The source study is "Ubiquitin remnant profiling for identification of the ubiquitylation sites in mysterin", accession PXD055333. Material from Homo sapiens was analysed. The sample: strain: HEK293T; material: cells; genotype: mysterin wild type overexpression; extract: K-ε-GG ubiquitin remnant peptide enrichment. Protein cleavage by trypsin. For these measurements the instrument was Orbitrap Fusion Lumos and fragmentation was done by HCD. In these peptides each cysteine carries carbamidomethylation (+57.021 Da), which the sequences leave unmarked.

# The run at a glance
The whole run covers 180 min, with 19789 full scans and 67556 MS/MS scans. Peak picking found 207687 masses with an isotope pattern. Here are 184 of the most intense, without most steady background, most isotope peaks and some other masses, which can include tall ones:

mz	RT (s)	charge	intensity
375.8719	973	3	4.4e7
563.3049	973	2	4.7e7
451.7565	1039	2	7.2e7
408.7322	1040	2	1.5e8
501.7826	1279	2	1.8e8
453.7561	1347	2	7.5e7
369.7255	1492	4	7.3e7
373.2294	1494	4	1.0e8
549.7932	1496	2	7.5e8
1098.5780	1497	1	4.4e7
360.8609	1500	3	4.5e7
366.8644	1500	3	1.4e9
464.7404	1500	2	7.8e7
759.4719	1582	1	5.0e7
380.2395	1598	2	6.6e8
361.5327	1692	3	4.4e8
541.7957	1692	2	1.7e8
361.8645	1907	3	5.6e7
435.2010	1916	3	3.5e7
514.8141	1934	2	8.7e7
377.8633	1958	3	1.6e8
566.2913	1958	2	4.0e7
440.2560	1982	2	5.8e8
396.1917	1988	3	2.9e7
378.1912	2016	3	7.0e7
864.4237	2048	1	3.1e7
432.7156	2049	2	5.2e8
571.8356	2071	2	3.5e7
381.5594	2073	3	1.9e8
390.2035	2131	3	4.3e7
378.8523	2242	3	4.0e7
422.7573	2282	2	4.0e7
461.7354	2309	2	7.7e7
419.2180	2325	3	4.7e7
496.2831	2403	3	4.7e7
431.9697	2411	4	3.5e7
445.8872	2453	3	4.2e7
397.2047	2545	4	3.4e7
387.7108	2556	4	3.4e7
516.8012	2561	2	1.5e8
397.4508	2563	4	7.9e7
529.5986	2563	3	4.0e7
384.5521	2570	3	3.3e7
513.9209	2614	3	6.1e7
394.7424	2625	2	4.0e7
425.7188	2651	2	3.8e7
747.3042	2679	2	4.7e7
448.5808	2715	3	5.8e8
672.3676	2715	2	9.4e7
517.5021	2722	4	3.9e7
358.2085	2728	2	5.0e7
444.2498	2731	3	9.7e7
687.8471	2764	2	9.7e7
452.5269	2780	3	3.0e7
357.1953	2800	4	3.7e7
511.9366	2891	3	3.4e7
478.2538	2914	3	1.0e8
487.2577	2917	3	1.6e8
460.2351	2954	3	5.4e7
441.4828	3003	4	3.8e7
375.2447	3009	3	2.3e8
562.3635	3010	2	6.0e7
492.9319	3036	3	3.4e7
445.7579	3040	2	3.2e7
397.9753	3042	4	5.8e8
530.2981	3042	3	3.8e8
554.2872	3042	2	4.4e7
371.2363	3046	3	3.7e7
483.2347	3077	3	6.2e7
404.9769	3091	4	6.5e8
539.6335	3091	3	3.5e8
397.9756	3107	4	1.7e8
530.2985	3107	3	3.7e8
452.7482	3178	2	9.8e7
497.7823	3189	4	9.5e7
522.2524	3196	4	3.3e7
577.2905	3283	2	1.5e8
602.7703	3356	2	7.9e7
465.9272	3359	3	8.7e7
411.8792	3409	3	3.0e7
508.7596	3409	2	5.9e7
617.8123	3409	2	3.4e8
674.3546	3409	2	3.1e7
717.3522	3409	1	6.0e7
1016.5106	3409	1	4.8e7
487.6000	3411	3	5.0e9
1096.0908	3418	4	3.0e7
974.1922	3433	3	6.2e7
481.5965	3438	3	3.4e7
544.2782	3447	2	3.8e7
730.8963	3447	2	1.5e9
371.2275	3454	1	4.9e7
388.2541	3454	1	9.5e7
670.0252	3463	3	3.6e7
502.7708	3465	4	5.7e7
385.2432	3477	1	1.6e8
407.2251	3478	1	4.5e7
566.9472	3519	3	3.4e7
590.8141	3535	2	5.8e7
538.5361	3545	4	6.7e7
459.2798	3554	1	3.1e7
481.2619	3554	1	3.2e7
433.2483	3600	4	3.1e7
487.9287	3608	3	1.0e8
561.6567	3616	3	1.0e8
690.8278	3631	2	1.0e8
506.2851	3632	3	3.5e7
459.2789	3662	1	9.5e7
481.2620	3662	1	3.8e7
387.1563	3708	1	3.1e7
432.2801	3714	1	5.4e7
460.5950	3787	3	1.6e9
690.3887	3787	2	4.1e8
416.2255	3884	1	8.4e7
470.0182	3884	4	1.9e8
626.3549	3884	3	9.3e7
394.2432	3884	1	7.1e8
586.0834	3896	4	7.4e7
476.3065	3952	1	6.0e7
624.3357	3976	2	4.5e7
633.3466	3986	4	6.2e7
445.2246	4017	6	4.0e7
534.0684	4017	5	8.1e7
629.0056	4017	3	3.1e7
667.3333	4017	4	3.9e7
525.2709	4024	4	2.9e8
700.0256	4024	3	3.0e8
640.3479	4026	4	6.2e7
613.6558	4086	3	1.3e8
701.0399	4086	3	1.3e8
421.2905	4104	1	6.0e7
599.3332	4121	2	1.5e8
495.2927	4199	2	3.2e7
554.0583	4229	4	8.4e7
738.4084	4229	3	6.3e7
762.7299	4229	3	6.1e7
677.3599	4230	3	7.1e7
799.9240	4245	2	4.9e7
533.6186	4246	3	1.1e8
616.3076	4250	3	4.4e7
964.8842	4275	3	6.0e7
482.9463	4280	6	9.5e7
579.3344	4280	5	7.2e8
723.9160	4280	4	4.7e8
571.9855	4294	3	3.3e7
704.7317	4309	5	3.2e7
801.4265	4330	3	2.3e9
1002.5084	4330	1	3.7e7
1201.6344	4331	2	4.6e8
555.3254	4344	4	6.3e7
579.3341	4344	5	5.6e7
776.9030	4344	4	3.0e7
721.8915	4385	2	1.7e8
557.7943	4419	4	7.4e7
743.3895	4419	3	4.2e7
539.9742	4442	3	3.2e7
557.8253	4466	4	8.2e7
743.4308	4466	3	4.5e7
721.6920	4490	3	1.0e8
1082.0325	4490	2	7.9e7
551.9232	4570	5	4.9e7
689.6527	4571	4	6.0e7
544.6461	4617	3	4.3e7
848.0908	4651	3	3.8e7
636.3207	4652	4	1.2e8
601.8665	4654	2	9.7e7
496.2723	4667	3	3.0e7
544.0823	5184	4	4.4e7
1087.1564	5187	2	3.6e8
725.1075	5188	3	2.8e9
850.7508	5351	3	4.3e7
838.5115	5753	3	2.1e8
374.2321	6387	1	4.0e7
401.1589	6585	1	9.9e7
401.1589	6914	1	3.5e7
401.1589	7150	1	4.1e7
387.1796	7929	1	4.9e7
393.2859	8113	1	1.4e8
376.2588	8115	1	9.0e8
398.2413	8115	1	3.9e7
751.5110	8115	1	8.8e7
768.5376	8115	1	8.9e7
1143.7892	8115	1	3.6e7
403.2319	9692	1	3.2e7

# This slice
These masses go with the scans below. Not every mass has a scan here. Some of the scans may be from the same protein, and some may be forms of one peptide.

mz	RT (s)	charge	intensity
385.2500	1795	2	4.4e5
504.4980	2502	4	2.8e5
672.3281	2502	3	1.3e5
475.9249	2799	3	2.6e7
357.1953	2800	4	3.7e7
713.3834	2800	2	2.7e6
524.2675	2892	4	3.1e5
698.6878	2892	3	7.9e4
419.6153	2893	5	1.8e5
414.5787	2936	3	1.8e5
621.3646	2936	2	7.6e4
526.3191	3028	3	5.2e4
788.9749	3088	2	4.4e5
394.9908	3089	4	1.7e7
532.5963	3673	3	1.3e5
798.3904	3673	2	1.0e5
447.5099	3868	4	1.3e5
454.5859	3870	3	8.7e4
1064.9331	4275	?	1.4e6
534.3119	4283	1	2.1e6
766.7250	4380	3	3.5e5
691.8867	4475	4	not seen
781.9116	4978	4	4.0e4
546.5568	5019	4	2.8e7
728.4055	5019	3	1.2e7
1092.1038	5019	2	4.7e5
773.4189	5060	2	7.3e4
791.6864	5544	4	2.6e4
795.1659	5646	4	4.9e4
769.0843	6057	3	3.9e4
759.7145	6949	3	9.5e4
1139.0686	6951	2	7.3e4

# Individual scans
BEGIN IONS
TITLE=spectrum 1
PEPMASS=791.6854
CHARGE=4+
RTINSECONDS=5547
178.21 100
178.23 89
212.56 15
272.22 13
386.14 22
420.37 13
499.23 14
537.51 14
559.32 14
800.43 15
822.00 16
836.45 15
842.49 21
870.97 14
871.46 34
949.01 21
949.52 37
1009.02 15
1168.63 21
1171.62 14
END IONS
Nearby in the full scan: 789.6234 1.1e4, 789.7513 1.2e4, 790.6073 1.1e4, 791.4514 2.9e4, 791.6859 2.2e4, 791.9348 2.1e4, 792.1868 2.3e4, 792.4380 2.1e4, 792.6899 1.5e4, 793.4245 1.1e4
Assignments:
| m/z | ion |
|---|---|
| 559.32 | y5+ |
| 1171.62 | y10+ |
| 870.97 | y16++ |
| 949.01 | y18++ |
| 842.49 | b6+ |
| 1168.63 | b10+ |
| 949.52 | y18++ iso1 |
Hits:
* MK(gg)LLIEPTAGVGVAAVLSQHFQTVSPEVK, weak
Source protein: Serine racemase (SRR, Q9GZT4), if the peptide is right

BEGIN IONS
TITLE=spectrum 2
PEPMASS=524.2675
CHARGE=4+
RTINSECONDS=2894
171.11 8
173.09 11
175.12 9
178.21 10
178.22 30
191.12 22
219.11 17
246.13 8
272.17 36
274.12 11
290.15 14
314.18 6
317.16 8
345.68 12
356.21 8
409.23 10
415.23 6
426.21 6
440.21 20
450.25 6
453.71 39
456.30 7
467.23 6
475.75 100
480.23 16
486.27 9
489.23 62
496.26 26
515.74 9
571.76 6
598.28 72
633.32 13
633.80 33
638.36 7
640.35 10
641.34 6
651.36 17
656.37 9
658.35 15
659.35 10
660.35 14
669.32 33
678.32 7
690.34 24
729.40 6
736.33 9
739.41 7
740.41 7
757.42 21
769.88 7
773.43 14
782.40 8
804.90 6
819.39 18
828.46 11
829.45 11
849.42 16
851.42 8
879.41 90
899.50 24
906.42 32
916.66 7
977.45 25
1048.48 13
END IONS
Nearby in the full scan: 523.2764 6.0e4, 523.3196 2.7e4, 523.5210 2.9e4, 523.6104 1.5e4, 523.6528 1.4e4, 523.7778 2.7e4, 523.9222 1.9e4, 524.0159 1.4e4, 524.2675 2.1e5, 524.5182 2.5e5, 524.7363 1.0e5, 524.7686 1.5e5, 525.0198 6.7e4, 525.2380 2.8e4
Assignments:
| m/z | ion |
|---|---|
| 175.12 | y1+ |
| 272.17 | y2+ |
| 409.23 | y3+ |
| 496.26 | y4+ |
| 633.32 | y5+ |
| 317.16 | y5++ |
| 690.34 | y6+ |
| 345.68 | y6++ |
| 819.39 | y7+ |
| 906.42 | y8+ |
| 453.71 | y8++ |
| 977.45 | y9+ |
| 489.23 | y9++ |
| 598.28 | y11++ |
| 633.80 | y12++ |
| 669.32 | y13++ |
| 804.90 | y16++ |
| 173.09 | b2+ |
| 486.27 | b4+ |
| 658.35 | b6+ |
| 757.42 | b7+ |
| 828.46 | b8+ |
| 899.50 | b9+ |
| 450.25 | b9++ |
| 480.23 | y9-H2O++ |
| 640.35 | b6-H2O+ |
| 739.41 | b7-H2O+ |
| 171.11 | int. VA |
| 191.12 | int. AF-CO |
| 219.11 | int. AF |
| 290.15 | int. AAF |
| 415.23 | int. TAK(gg) |
Hits:
* ATAK(gg)ATVAAFAASEGHSHPR, very strong
Source protein: Protein lin-7 homolog C (LIN7C, Q9NUP9) (or a close relative)

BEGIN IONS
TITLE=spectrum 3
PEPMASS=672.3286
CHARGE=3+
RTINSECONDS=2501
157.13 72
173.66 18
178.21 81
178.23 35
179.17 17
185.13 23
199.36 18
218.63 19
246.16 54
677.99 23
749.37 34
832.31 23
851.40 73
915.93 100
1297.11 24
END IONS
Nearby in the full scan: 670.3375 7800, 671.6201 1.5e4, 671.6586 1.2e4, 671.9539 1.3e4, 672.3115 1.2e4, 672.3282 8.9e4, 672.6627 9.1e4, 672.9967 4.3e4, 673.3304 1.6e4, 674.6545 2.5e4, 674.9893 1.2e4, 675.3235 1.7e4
Assignments:
| m/z | ion |
|---|---|
| 246.16 | y2+ |
| 749.37 | y12++ |
| 851.40 | y14++ |
| 915.93 | y15++ |
| 185.13 | b2+ |
| 157.13 | a2+ |
Hits:
* AIEGFNQSSHQK(gg)NVDAR, strong
Source protein: UDP-N-acetylhexosamine pyrophosphorylase (UAP1, Q16222)

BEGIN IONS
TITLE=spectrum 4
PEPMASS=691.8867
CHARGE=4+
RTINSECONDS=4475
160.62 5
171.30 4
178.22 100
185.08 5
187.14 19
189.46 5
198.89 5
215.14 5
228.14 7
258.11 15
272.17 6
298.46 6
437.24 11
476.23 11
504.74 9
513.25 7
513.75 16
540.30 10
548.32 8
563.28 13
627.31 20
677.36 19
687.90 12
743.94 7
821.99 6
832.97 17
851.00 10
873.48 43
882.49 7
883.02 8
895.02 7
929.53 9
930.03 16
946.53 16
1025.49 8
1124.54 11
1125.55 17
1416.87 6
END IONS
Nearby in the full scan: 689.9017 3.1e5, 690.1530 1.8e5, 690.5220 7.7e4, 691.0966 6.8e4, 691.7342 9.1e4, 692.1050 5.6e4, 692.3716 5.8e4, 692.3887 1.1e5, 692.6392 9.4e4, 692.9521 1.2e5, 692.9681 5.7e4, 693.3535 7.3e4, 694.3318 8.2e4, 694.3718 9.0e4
Assignments:
| m/z | ion |
|---|---|
| 272.17 | y2+ |
| 548.32 | y4+ |
| 677.36 | y5+ |
| 873.48 | y7+ |
| 437.24 | y7++ |
| 476.23 | b4+ |
| 832.97 | b13++ |
| 882.49 | b14++ |
| 946.53 | b15++ |
Hits:
* (pyro)-QHVQILK(gg)QRPLPEVQPVEIYPR, strong
Source protein: Isoform IFT80-L of Intraflagellar transport protein 80 homolog (IFT80, Q9P2H3-3) (or a close relative)

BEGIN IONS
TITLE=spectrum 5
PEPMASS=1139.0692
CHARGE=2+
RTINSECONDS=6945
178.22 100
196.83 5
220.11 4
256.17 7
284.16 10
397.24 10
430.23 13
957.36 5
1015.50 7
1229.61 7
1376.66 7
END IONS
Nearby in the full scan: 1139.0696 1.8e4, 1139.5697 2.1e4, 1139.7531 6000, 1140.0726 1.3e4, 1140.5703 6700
Assignments:
| m/z | ion |
|---|---|
| 430.23 | y4+ |
| 1015.50 | y8+ |
| 1229.61 | y10+ |
| 1376.66 | y11+ |
| 284.16 | b3+ |
| 397.24 | b4+ |
| 256.17 | a3+ |
Hits:
* (ac)-AGILFEDIFDVK(gg)DIDPEGK, strong
Source protein: DNA-directed RNA polymerases I, II, and III subunit RPABC3 (POLR2H, P52434)

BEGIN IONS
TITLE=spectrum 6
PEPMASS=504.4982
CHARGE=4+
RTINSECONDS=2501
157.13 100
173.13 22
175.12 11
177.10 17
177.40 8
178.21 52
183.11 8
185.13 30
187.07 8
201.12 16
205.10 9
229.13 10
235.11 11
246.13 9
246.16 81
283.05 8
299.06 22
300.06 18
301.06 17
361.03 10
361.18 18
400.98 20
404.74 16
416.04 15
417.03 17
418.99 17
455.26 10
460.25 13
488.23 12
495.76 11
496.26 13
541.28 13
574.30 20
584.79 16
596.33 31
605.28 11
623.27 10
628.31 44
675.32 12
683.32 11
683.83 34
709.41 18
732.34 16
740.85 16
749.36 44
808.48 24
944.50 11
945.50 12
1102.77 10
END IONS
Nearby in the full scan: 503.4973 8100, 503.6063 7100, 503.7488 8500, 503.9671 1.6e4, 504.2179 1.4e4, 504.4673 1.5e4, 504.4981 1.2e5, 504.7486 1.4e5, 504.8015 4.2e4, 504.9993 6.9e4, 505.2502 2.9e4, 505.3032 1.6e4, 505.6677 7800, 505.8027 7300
Same neutral mass as scan 3, in a different charge state and at about the same time. Shared peaks include that scan's b2+, y2+ and y12++.
Assignments:
| m/z | ion |
|---|---|
| 175.12 | y1+ |
| 246.16 | y2+ |
| 361.18 | y3+ |
| 460.25 | y4+ |
| 574.30 | y5+ |
| 944.50 | y7+ |
| 541.28 | y8++ |
| 584.79 | y9++ |
| 628.31 | y10++ |
| 749.36 | y12++ |
| 185.13 | b2+ |
| 229.13 | y2-NH3+ |
| 683.83 | y11-NH3++ |
| 740.85 | y12-NH3++ |
| 157.13 | a2+ |
| 177.10 | int. GF-CO |
| 187.07 | int. EG |
| 205.10 | int. GF |
| 945.50 | y7+ iso1 |
Hits:
* AIEGFNQSSHQK(gg)NVDAR, very strong
Source protein: UDP-N-acetylhexosamine pyrophosphorylase (UAP1, Q16222)

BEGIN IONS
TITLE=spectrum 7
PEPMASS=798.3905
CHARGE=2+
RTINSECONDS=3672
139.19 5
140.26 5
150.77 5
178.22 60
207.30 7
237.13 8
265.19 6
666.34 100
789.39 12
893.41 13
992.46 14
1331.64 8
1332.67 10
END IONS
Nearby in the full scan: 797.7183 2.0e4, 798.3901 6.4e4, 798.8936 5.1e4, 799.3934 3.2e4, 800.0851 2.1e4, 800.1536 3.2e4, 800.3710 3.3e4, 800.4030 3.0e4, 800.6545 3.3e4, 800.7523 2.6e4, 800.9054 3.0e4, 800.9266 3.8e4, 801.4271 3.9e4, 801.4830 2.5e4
Assignments:
| m/z | ion |
|---|---|
| 893.41 | y7+ |
| 992.46 | y8+ |
| 1331.64 | y10+ |
| 666.34 | y10++ |
| 237.13 | a2+ |
| 789.39 | prec-H2O++ |
Hits:
* YTPK(gg)VLEEMESR, strong
Source protein: Protein lin-7 homolog C (LIN7C, Q9NUP9)

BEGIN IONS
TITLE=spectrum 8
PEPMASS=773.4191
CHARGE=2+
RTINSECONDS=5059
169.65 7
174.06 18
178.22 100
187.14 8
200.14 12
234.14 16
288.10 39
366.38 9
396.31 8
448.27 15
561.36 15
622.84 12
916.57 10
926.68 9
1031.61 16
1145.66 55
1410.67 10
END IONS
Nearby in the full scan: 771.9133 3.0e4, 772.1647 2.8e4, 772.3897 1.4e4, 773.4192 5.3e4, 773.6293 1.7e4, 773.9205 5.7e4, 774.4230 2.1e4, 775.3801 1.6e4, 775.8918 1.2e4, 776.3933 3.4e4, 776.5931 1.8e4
Assignments:
| m/z | ion |
|---|---|
| 234.14 | y2+ |
| 448.27 | y4+ |
| 561.36 | y5+ |
| 916.57 | y7+ |
| 1031.61 | y8+ |
| 1145.66 | y9+ |
| 174.06 | b1+ |
| 288.10 | b2+ |
Hits:
* (ac)-MNINDLK(gg)LTLSK, very strong
Source protein: UDP-N-acetylhexosamine pyrophosphorylase (UAP1, Q16222)

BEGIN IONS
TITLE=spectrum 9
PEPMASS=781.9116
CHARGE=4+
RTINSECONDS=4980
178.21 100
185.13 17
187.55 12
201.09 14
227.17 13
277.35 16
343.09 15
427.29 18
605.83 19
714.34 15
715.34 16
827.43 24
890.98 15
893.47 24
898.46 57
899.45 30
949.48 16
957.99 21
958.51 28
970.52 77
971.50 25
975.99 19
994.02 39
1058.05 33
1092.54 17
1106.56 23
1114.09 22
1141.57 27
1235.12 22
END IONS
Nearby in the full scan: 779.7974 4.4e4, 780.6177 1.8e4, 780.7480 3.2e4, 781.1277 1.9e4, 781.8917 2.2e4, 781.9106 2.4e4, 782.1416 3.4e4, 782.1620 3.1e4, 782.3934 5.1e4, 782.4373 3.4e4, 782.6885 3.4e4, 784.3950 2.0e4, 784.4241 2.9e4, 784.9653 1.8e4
Assignments:
| m/z | ion |
|---|---|
| 893.47 | y14++ |
| 957.99 | y15++ |
| 1114.09 | y18++ |
| 201.09 | b2+ |
| 714.34 | b6+ |
| 827.43 | b7+ |
| 898.46 | b8+ |
| 605.83 | b11++ |
| 949.48 | y15-NH3++ |
Hits:
* (ac)-ASREEVLALQAEVAQREEELNSLK(gg)QK, weak
* (ac)-ASREEVLALQAEVAQREEELNSLKQK(gg), very weak
Source protein: Adenylyltransferase and sulfurtransferase MOCS3 (MOCS3, O95396), if the peptide is right

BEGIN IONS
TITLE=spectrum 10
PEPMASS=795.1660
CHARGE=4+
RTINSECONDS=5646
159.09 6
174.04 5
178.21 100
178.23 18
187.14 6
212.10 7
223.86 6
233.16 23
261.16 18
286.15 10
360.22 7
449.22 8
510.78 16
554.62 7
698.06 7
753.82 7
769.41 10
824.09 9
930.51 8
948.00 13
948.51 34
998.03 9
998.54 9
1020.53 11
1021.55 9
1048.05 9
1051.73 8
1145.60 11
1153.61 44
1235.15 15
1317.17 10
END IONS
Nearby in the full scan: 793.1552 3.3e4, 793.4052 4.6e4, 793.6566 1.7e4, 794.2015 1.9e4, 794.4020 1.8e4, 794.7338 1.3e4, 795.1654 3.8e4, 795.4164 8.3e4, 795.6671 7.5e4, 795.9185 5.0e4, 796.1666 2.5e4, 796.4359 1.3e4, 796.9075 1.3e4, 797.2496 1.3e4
Assignments:
| m/z | ion |
|---|---|
| 1020.53 | y7+ |
| 510.78 | y7++ |
| 948.00 | y14++ |
| 1048.05 | y16++ |
| 1153.61 | y18++ |
| 769.41 | y18+++ |
| 1235.15 | y19++ |
| 261.16 | b2+ |
| 360.22 | b3+ |
| 286.15 | y2-H2O+ |
| 449.22 | y3-H2O+ |
| 233.16 | a2+ |
| 212.10 | int. PN |
| 159.09 | imm(W) |
Hits:
* FIVWYYPNTVYVDRDILPK(gg)TLYER, strong
Source protein: Isoform IFT80-L of Intraflagellar transport protein 80 homolog (IFT80, Q9P2H3-3) (or a close relative)

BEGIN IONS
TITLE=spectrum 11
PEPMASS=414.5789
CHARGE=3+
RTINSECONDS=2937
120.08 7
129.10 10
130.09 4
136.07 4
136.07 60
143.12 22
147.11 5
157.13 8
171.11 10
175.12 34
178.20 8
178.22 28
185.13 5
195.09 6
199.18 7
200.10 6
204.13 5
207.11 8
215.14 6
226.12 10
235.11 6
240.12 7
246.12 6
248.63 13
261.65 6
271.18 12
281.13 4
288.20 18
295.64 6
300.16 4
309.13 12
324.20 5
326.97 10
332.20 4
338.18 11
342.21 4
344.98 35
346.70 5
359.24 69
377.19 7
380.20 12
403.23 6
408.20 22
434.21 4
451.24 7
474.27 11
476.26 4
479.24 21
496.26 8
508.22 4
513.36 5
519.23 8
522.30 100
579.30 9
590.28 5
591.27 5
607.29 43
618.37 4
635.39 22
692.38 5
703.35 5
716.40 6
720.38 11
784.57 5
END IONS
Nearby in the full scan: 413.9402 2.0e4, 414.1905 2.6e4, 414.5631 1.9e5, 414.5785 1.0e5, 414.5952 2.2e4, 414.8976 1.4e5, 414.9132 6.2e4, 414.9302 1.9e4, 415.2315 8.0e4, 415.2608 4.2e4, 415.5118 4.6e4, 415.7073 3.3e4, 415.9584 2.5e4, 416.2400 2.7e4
Assignments:
| m/z | ion |
|---|---|
| 147.11 | y1+ |
| 204.13 | y2+ |
| 332.20 | y3+ |
| 403.23 | y4+ |
| 474.27 | y5+ |
| 716.40 | y6+ |
| 171.11 | b2+ |
| 300.16 | b3+ |
| 129.10 | y1-H2O+ |
| 130.09 | y1-NH3+ |
| 143.12 | a2+ |
Hits:
* AVELLK(gg)AAQGK, strong
Source protein: Protein lin-7 homolog C (LIN7C, Q9NUP9)
Likely also present: GGGHVAQIYAIR, 3+, precursor 414.56. Ions: y1+ 175.12, y2+ 288.20, b4+ 309.13, y3+ 359.24, b5+ 408.20, b6+ 479.24, y4+ 522.30, b7+ 607.29, y5+ 635.39, b8+ 720.38

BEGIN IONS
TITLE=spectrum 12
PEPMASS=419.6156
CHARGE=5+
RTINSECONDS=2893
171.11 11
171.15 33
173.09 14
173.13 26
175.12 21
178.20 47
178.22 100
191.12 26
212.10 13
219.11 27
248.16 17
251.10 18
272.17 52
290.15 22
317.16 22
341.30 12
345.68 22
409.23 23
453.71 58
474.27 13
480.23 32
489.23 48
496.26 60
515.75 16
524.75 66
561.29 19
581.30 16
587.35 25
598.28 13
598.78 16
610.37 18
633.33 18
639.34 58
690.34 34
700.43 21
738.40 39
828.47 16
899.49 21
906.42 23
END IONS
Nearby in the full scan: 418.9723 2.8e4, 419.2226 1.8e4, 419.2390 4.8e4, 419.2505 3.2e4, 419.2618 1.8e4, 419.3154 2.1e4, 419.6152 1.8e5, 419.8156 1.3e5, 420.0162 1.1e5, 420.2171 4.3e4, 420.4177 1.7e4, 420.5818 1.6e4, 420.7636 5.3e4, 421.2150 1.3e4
The same neutral mass as scan 2, at another charge and at about the same time. Shared peaks include that scan's y4+, y5++, y6+, y6++, y8+, y8++, y9++ and y11++.
Assignments:
| m/z | ion |
|---|---|
| 175.12 | y1+ |
| 272.17 | y2+ |
| 409.23 | y3+ |
| 496.26 | y4+ |
| 317.16 | y5++ |
| 690.34 | y6+ |
| 345.68 | y6++ |
| 906.42 | y8+ |
| 453.71 | y8++ |
| 489.23 | y9++ |
| 524.75 | y10++ |
| 598.28 | y11++ |
| 173.09 | b2+ |
| 899.49 | b9+ |
| 480.23 | y9-H2O++ |
| 515.75 | y10-H2O++ |
| 171.11 | int. VA |
| 191.12 | int. AF-CO |
| 219.11 | int. AF |
| 290.15 | int. AAF |
| 598.78 | y11++ iso1 |
Hits:
* ATAK(gg)ATVAAFAASEGHSHPR, very strong
Source protein: Protein lin-7 homolog C (LIN7C, Q9NUP9) (or a close relative)

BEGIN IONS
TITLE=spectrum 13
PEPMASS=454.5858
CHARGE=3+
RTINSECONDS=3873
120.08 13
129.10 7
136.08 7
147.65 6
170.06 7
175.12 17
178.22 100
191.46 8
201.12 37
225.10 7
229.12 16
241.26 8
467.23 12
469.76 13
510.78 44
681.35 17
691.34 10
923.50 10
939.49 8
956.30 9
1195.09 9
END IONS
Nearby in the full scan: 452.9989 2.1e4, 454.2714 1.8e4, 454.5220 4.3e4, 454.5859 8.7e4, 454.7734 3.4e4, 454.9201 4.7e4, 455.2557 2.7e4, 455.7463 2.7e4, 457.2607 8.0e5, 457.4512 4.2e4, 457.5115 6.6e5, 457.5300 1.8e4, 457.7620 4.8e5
Assignments:
| m/z | ion |
|---|---|
| 175.12 | y1+ |
| 467.23 | y3+ |
| 681.35 | y5+ |
| 923.50 | y6+ |
| 510.78 | y7++ |
| 229.12 | b2+ |
| 201.12 | a2+ |
| 136.08 | imm(Y) |
Hits:
* DILPK(gg)TLYER, very strong
Source protein: Isoform IFT80-L of Intraflagellar transport protein 80 homolog (IFT80, Q9P2H3-3) (or a close relative)

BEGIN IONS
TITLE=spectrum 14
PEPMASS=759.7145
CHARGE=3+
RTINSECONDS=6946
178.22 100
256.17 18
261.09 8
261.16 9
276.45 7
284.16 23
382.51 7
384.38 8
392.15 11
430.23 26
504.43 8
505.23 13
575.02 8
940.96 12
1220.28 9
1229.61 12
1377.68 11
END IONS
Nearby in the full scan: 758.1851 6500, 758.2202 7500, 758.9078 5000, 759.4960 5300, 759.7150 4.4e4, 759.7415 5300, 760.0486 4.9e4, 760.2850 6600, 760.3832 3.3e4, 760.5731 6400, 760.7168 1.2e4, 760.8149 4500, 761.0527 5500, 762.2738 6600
The same neutral mass as scan 5, in a different charge state and at about the same time. The peaks in common include scan 5's b3+, y4+ and y10+.
Assignments:
| m/z | ion |
|---|---|
| 430.23 | y4+ |
| 1229.61 | y10+ |
| 940.96 | y15++ |
| 284.16 | b3+ |
| 256.17 | a3+ |
| 392.15 | int. FED |
Hits:
* (ac)-AGILFEDIFDVK(gg)DIDPEGK, weak
Source protein: DNA-directed RNA polymerases I, II, and III subunit RPABC3 (POLR2H, P52434), if the peptide is right

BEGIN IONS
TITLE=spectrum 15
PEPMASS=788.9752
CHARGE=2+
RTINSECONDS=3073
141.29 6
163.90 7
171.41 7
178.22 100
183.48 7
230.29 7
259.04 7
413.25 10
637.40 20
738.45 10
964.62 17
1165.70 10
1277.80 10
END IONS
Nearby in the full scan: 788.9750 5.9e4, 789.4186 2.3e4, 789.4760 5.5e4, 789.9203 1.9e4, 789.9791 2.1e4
Assignments:
| m/z | ion |
|---|---|
| 637.40 | y6+ |
| 738.45 | y7+ |
| 964.62 | y9+ |
| 413.25 | b3+ |
Hits:
* GK(gg)LEAIITPPPAKK, strong
Source protein: Core histone macro-H2A.1 (MACROH2A1, O75367)

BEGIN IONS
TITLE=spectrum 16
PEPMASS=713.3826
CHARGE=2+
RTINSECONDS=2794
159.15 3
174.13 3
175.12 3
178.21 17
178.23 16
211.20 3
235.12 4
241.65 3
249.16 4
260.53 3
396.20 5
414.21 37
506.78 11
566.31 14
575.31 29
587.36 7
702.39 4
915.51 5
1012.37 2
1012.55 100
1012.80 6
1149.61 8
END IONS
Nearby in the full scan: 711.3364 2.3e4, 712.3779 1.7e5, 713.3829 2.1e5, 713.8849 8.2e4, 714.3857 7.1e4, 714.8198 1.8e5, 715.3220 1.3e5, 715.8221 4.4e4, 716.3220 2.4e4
Assignments:
| m/z | ion |
|---|---|
| 175.12 | y1+ |
| 587.36 | y4+ |
| 702.39 | y5+ |
| 915.51 | y7+ |
| 1012.55 | y8+ |
| 506.78 | y8++ |
| 1149.61 | y9+ |
| 575.31 | y9++ |
| 414.21 | b3+ |
| 566.31 | y9-H2O++ |
| 396.20 | b3-H2O+ |
| 249.16 | a2+ |
| 235.12 | int. HP |
Hits:
* IYHPNVDK(gg)LGR, very strong
Source protein: Ubiquitin-conjugating enzyme E2 N (UBE2N, P61088)

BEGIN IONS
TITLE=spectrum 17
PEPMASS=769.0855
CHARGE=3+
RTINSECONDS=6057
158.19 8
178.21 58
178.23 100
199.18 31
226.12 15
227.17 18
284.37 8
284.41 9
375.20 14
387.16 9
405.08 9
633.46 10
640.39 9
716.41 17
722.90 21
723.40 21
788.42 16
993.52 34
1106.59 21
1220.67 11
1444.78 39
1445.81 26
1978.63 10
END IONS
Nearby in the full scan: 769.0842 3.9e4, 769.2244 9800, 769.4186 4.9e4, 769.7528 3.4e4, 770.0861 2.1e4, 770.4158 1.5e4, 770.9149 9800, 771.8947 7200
Assignments:
| m/z | ion |
|---|---|
| 716.41 | y5+ |
| 993.52 | y7+ |
| 1106.59 | y8+ |
| 1444.78 | y11+ |
| 722.90 | y11++ |
| 788.42 | y12++ |
| 227.17 | b2+ |
| 199.18 | a2+ |
| 375.20 | int. FQV |
| 723.40 | y11++ iso1 |
Hits:
* ILEFQVMPQLLNYLK(gg)ADR, strong
Source protein: Programmed cell death protein 2 (PDCD2, Q16342)

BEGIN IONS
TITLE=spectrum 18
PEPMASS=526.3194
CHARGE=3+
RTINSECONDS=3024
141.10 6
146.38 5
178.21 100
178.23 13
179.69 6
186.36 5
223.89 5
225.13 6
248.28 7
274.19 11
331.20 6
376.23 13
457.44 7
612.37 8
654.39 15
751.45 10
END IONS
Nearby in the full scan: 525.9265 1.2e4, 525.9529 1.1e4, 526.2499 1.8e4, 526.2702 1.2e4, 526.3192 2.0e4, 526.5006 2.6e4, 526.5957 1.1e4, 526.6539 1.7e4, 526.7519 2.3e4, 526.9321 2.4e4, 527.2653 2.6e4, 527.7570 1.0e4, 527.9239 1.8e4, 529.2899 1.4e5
Assignments:
| m/z | ion |
|---|---|
| 654.39 | y5+ |
| 751.45 | y6+ |
| 376.23 | y6++ |
| 612.37 | b6+ |
| 141.10 | b3-H2O++ |
Hits:
* GKLEAIITPPPAK(gg)K, weak
* GKLEAIITPPPAKK(gg), very weak
Source protein: Core histone macro-H2A.1 (MACROH2A1, O75367), if the peptide is right

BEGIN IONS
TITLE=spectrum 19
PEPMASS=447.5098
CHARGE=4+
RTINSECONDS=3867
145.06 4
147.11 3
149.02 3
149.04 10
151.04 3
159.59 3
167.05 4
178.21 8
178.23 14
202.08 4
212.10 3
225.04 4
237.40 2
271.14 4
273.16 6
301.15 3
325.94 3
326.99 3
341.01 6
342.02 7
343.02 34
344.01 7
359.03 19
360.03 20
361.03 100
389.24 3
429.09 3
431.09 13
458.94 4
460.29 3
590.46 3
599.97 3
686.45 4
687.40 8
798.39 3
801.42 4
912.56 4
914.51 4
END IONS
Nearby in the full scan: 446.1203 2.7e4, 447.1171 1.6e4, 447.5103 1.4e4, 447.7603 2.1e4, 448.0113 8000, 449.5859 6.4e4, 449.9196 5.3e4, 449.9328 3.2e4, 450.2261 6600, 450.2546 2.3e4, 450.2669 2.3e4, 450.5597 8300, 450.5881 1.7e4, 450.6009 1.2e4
Assignments:
| m/z | ion |
|---|---|
| 147.11 | y1+ |
| 389.24 | y2+ |
| 460.29 | y3+ |
| 686.45 | y5+ |
| 912.56 | y7+ |
| 687.40 | y11++ |
| 145.06 | b2+ |
| 202.08 | b3+ |
| 301.15 | b4+ |
| 273.16 | a4+ |
Hits:
* SGGVLPNIHPELLAK(gg)K, strong
Source protein: Core histone macro-H2A.1 (MACROH2A1, O75367)

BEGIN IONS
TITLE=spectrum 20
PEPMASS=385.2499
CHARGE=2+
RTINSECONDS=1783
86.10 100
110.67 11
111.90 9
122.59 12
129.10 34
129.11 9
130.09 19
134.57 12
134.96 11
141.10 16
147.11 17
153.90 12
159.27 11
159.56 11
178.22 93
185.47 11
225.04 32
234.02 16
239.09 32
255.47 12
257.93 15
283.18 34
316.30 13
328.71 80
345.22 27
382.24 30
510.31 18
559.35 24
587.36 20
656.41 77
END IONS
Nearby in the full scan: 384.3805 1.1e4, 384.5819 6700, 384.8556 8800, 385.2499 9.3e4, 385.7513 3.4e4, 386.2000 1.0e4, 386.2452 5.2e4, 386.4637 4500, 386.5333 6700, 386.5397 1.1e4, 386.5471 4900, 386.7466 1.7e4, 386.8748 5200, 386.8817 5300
Assignments: no ion series assigned
Hits: not identified

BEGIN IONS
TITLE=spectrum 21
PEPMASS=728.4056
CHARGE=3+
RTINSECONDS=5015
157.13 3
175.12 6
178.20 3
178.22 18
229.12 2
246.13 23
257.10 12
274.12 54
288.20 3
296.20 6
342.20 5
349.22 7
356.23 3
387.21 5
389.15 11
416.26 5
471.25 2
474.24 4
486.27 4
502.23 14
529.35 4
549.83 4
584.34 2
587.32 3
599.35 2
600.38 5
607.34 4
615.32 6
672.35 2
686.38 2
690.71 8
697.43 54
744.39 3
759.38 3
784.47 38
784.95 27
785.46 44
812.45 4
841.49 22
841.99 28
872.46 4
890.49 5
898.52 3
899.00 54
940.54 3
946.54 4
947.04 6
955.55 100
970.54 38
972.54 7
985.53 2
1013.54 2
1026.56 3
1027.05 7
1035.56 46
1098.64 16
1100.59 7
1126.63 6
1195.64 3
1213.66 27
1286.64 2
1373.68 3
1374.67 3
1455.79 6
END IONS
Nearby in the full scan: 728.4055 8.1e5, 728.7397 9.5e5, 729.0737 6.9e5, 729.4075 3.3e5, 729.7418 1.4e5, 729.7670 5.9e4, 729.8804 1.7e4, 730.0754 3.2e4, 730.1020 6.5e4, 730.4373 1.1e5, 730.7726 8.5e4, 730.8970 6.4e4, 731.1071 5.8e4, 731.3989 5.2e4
Assignments:
| m/z | ion |
|---|---|
| 175.12 | y1+ |
| 288.20 | y2+ |
| 416.26 | y3+ |
| 529.35 | y4+ |
| 600.38 | y5+ |
| 697.43 | y6+ |
| 349.22 | y6++ |
| 784.47 | y7+ |
| 1098.64 | y9+ |
| 549.83 | y9++ |
| 1455.79 | y11+ |
| 784.95 | y12++ |
| 841.49 | y13++ |
| 899.00 | y14++ |
| 955.55 | y15++ |
| 1035.56 | y16++ |
| 690.71 | y16+++ |
| 274.12 | b2+ |
| 387.21 | b3+ |
| 502.23 | b4+ |
| 615.32 | b5+ |
| 970.54 | b7+ |
| 1213.66 | b9+ |
| 607.34 | b9++ |
| 890.49 | y14-NH3++ |
| 946.54 | y15-H2O++ |
| 947.04 | y15-NH3++ |
| 1026.56 | y16-H2O++ |
| 1027.05 | y16-NH3++ |
| 1195.64 | b9-H2O+ |
| 246.13 | a2+ |
| 474.24 | a4+ |
| 587.32 | a5+ |
| 229.12 | int. LD |
| 342.20 | int. LDI |
| 356.23 | int. LK(gg) |
| 389.15 | int. CLD |
| 471.25 | int. LK(gg)D |
| 486.27 | int. K(gg)DK |
| 584.34 | int. DILK(gg) |
| 599.35 | int. LK(gg)DK |
| 785.46 | y12++ iso1 |
| 841.99 | y13++ iso1 |
Hits:
* ICLDILK(gg)DKWSPALQIR, very strong
Source protein: Ubiquitin-conjugating enzyme E2 N (UBE2N, P61088)

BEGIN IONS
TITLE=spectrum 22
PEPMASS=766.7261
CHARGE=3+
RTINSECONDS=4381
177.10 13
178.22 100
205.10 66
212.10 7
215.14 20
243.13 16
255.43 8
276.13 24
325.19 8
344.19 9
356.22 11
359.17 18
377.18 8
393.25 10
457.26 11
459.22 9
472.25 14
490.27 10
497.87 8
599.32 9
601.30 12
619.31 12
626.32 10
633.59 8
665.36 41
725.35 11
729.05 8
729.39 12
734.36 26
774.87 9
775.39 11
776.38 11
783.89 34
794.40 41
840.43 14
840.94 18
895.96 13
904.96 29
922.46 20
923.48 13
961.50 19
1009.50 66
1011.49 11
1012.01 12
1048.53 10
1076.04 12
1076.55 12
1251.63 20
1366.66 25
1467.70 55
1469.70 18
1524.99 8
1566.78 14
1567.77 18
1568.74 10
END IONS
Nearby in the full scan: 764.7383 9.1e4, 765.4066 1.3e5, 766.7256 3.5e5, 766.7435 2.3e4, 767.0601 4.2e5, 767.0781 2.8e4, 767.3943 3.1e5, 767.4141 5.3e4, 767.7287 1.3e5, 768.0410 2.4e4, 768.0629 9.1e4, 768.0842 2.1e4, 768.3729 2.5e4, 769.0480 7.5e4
Assignments:
| m/z | ion |
|---|---|
| 393.25 | y3+ |
| 665.36 | y6+ |
| 794.40 | y7+ |
| 922.46 | y8+ |
| 1009.50 | y9+ |
| 1251.63 | y10+ |
| 626.32 | y10++ |
| 1366.66 | y11+ |
| 1467.70 | y12+ |
| 734.36 | y12++ |
| 1566.78 | y13+ |
| 783.89 | y13++ |
| 840.43 | y14++ |
| 904.96 | y15++ |
| 961.50 | y16++ |
| 1012.01 | y17++ |
| 1076.04 | y19++ |
| 205.10 | b2+ |
| 276.13 | b3+ |
| 377.18 | b4+ |
| 490.27 | b5+ |
| 619.31 | b6+ |
| 776.38 | y7-H2O+ |
| 725.35 | y12-H2O++ |
| 775.39 | y13-NH3++ |
| 895.96 | y15-H2O++ |
| 359.17 | b4-H2O+ |
| 472.25 | b5-H2O+ |
| 601.30 | b6-H2O+ |
| 177.10 | a2+ |
| 215.14 | int. TL |
| 243.13 | int. LE |
| 356.22 | int. LEI |
| 459.22 | int. TDK(gg) |
| 840.94 | y14++ iso1 |
| 1567.77 | y13+ iso1 |
Hits:
* FGATLEIVTDK(gg)SQEGSQFVK, very strong
Source protein: Eukaryotic peptide chain release factor subunit 1 (ETF1, P62495)

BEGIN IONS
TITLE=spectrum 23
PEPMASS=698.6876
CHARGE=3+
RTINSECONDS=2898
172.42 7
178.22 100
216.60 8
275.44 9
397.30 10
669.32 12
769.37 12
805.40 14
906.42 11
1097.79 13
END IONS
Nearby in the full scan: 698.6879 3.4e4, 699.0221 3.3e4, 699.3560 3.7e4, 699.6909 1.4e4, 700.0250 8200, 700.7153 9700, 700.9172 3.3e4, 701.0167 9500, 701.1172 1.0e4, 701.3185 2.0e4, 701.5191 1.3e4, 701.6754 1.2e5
Assignments:
| m/z | ion |
|---|---|
| 906.42 | y8+ |
| 669.32 | y13++ |
| 769.37 | y15++ |
Hits:
* ATAK(gg)ATVAAFAASEGHSHPR, weak
Source protein: Protein lin-7 homolog C (LIN7C, Q9NUP9) (or a close relative), if the peptide is right

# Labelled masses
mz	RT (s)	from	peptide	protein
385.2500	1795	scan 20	unlabelled	-
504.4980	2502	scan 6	AIEGFNQSSHQK(gg)NVDAR	UAP1
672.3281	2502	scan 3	AIEGFNQSSHQK(gg)NVDAR	UAP1
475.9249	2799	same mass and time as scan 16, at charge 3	IYHPNVDK(gg)LGR	UBE2N
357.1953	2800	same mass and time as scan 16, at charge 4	IYHPNVDK(gg)LGR	UBE2N
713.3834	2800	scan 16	IYHPNVDK(gg)LGR	UBE2N
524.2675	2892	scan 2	ATAK(gg)ATVAAFAASEGHSHPR	LIN7C (or a close relative)
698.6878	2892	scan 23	ATAK(gg)ATVAAFAASEGHSHPR (uncertain)	LIN7C (or a close relative), if the peptide is right
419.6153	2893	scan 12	ATAK(gg)ATVAAFAASEGHSHPR	LIN7C (or a close relative)
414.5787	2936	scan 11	AVELLK(gg)AAQGK	LIN7C
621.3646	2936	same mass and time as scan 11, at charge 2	AVELLK(gg)AAQGK	LIN7C
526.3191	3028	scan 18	GKLEAIITPPPAK(gg)K (only a guess)	MACROH2A1, if the peptide is right
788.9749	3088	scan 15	GK(gg)LEAIITPPPAKK	MACROH2A1
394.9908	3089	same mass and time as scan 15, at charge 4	GK(gg)LEAIITPPPAKK	MACROH2A1
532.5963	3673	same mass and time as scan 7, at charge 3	YTPK(gg)VLEEMESR	LIN7C
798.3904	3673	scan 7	YTPK(gg)VLEEMESR	LIN7C
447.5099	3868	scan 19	SGGVLPNIHPELLAK(gg)K	MACROH2A1
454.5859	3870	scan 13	DILPK(gg)TLYER	IFT80 (or a close relative)
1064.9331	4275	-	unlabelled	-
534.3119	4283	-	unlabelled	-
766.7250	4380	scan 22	FGATLEIVTDK(gg)SQEGSQFVK	ETF1
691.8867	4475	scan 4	(pyro)-QHVQILK(gg)QRPLPEVQPVEIYPR	IFT80 (or a close relative)
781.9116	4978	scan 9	(ac)-ASREEVLALQAEVAQREEELNSLK(gg)QK (only a guess)	MOCS3, if the peptide is right
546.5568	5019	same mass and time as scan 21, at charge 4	ICLDILK(gg)DKWSPALQIR	UBE2N
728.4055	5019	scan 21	ICLDILK(gg)DKWSPALQIR	UBE2N
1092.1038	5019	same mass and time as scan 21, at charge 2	ICLDILK(gg)DKWSPALQIR	UBE2N
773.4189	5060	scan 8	(ac)-MNINDLK(gg)LTLSK	UAP1
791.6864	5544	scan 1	MK(gg)LLIEPTAGVGVAAVLSQHFQTVSPEVK (uncertain)	SRR, if the peptide is right
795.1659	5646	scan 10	FIVWYYPNTVYVDRDILPK(gg)TLYER	IFT80 (or a close relative)
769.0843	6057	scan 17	ILEFQVMPQLLNYLK(gg)ADR	PDCD2
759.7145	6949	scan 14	(ac)-AGILFEDIFDVK(gg)DIDPEGK (uncertain)	POLR2H, if the peptide is right
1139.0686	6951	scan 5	(ac)-AGILFEDIFDVK(gg)DIDPEGK	POLR2H

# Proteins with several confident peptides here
- Scans 2, 7, 11 and 12: 3 peptides of Protein lin-7 homolog C (LIN7C, Q9NUP9). These scans cover residues 73-92, 156-166 and 173-184 of its 197 residues. 1 of the peptides could also come from a close relative. Scan 23 may belong here too.
- Scans 3, 6 and 8: 2 peptides of UDP-N-acetylhexosamine pyrophosphorylase (UAP1, Q16222). These scans cover residues 1-12 and 52-68 of its 522 residues.
- Scans 4, 10 and 13: 3 peptides of Isoform IFT80-L of Intraflagellar transport protein 80 homolog (IFT80, Q9P2H3-3). These scans cover residues 259-280 and 832-855 of its 1080 residues. Each could also come from a close relative.
- Scans 15 and 19: 2 peptides of Core histone macro-H2A.1 (MACROH2A1, O75367). These scans cover residues 102-117 and 122-135 of its 369 residues. Scan 18 may belong here too.
- Scans 16 and 21: 2 peptides of Ubiquitin-conjugating enzyme E2 N (UBE2N, P61088). These scans cover residues 75-102 of its 152 residues.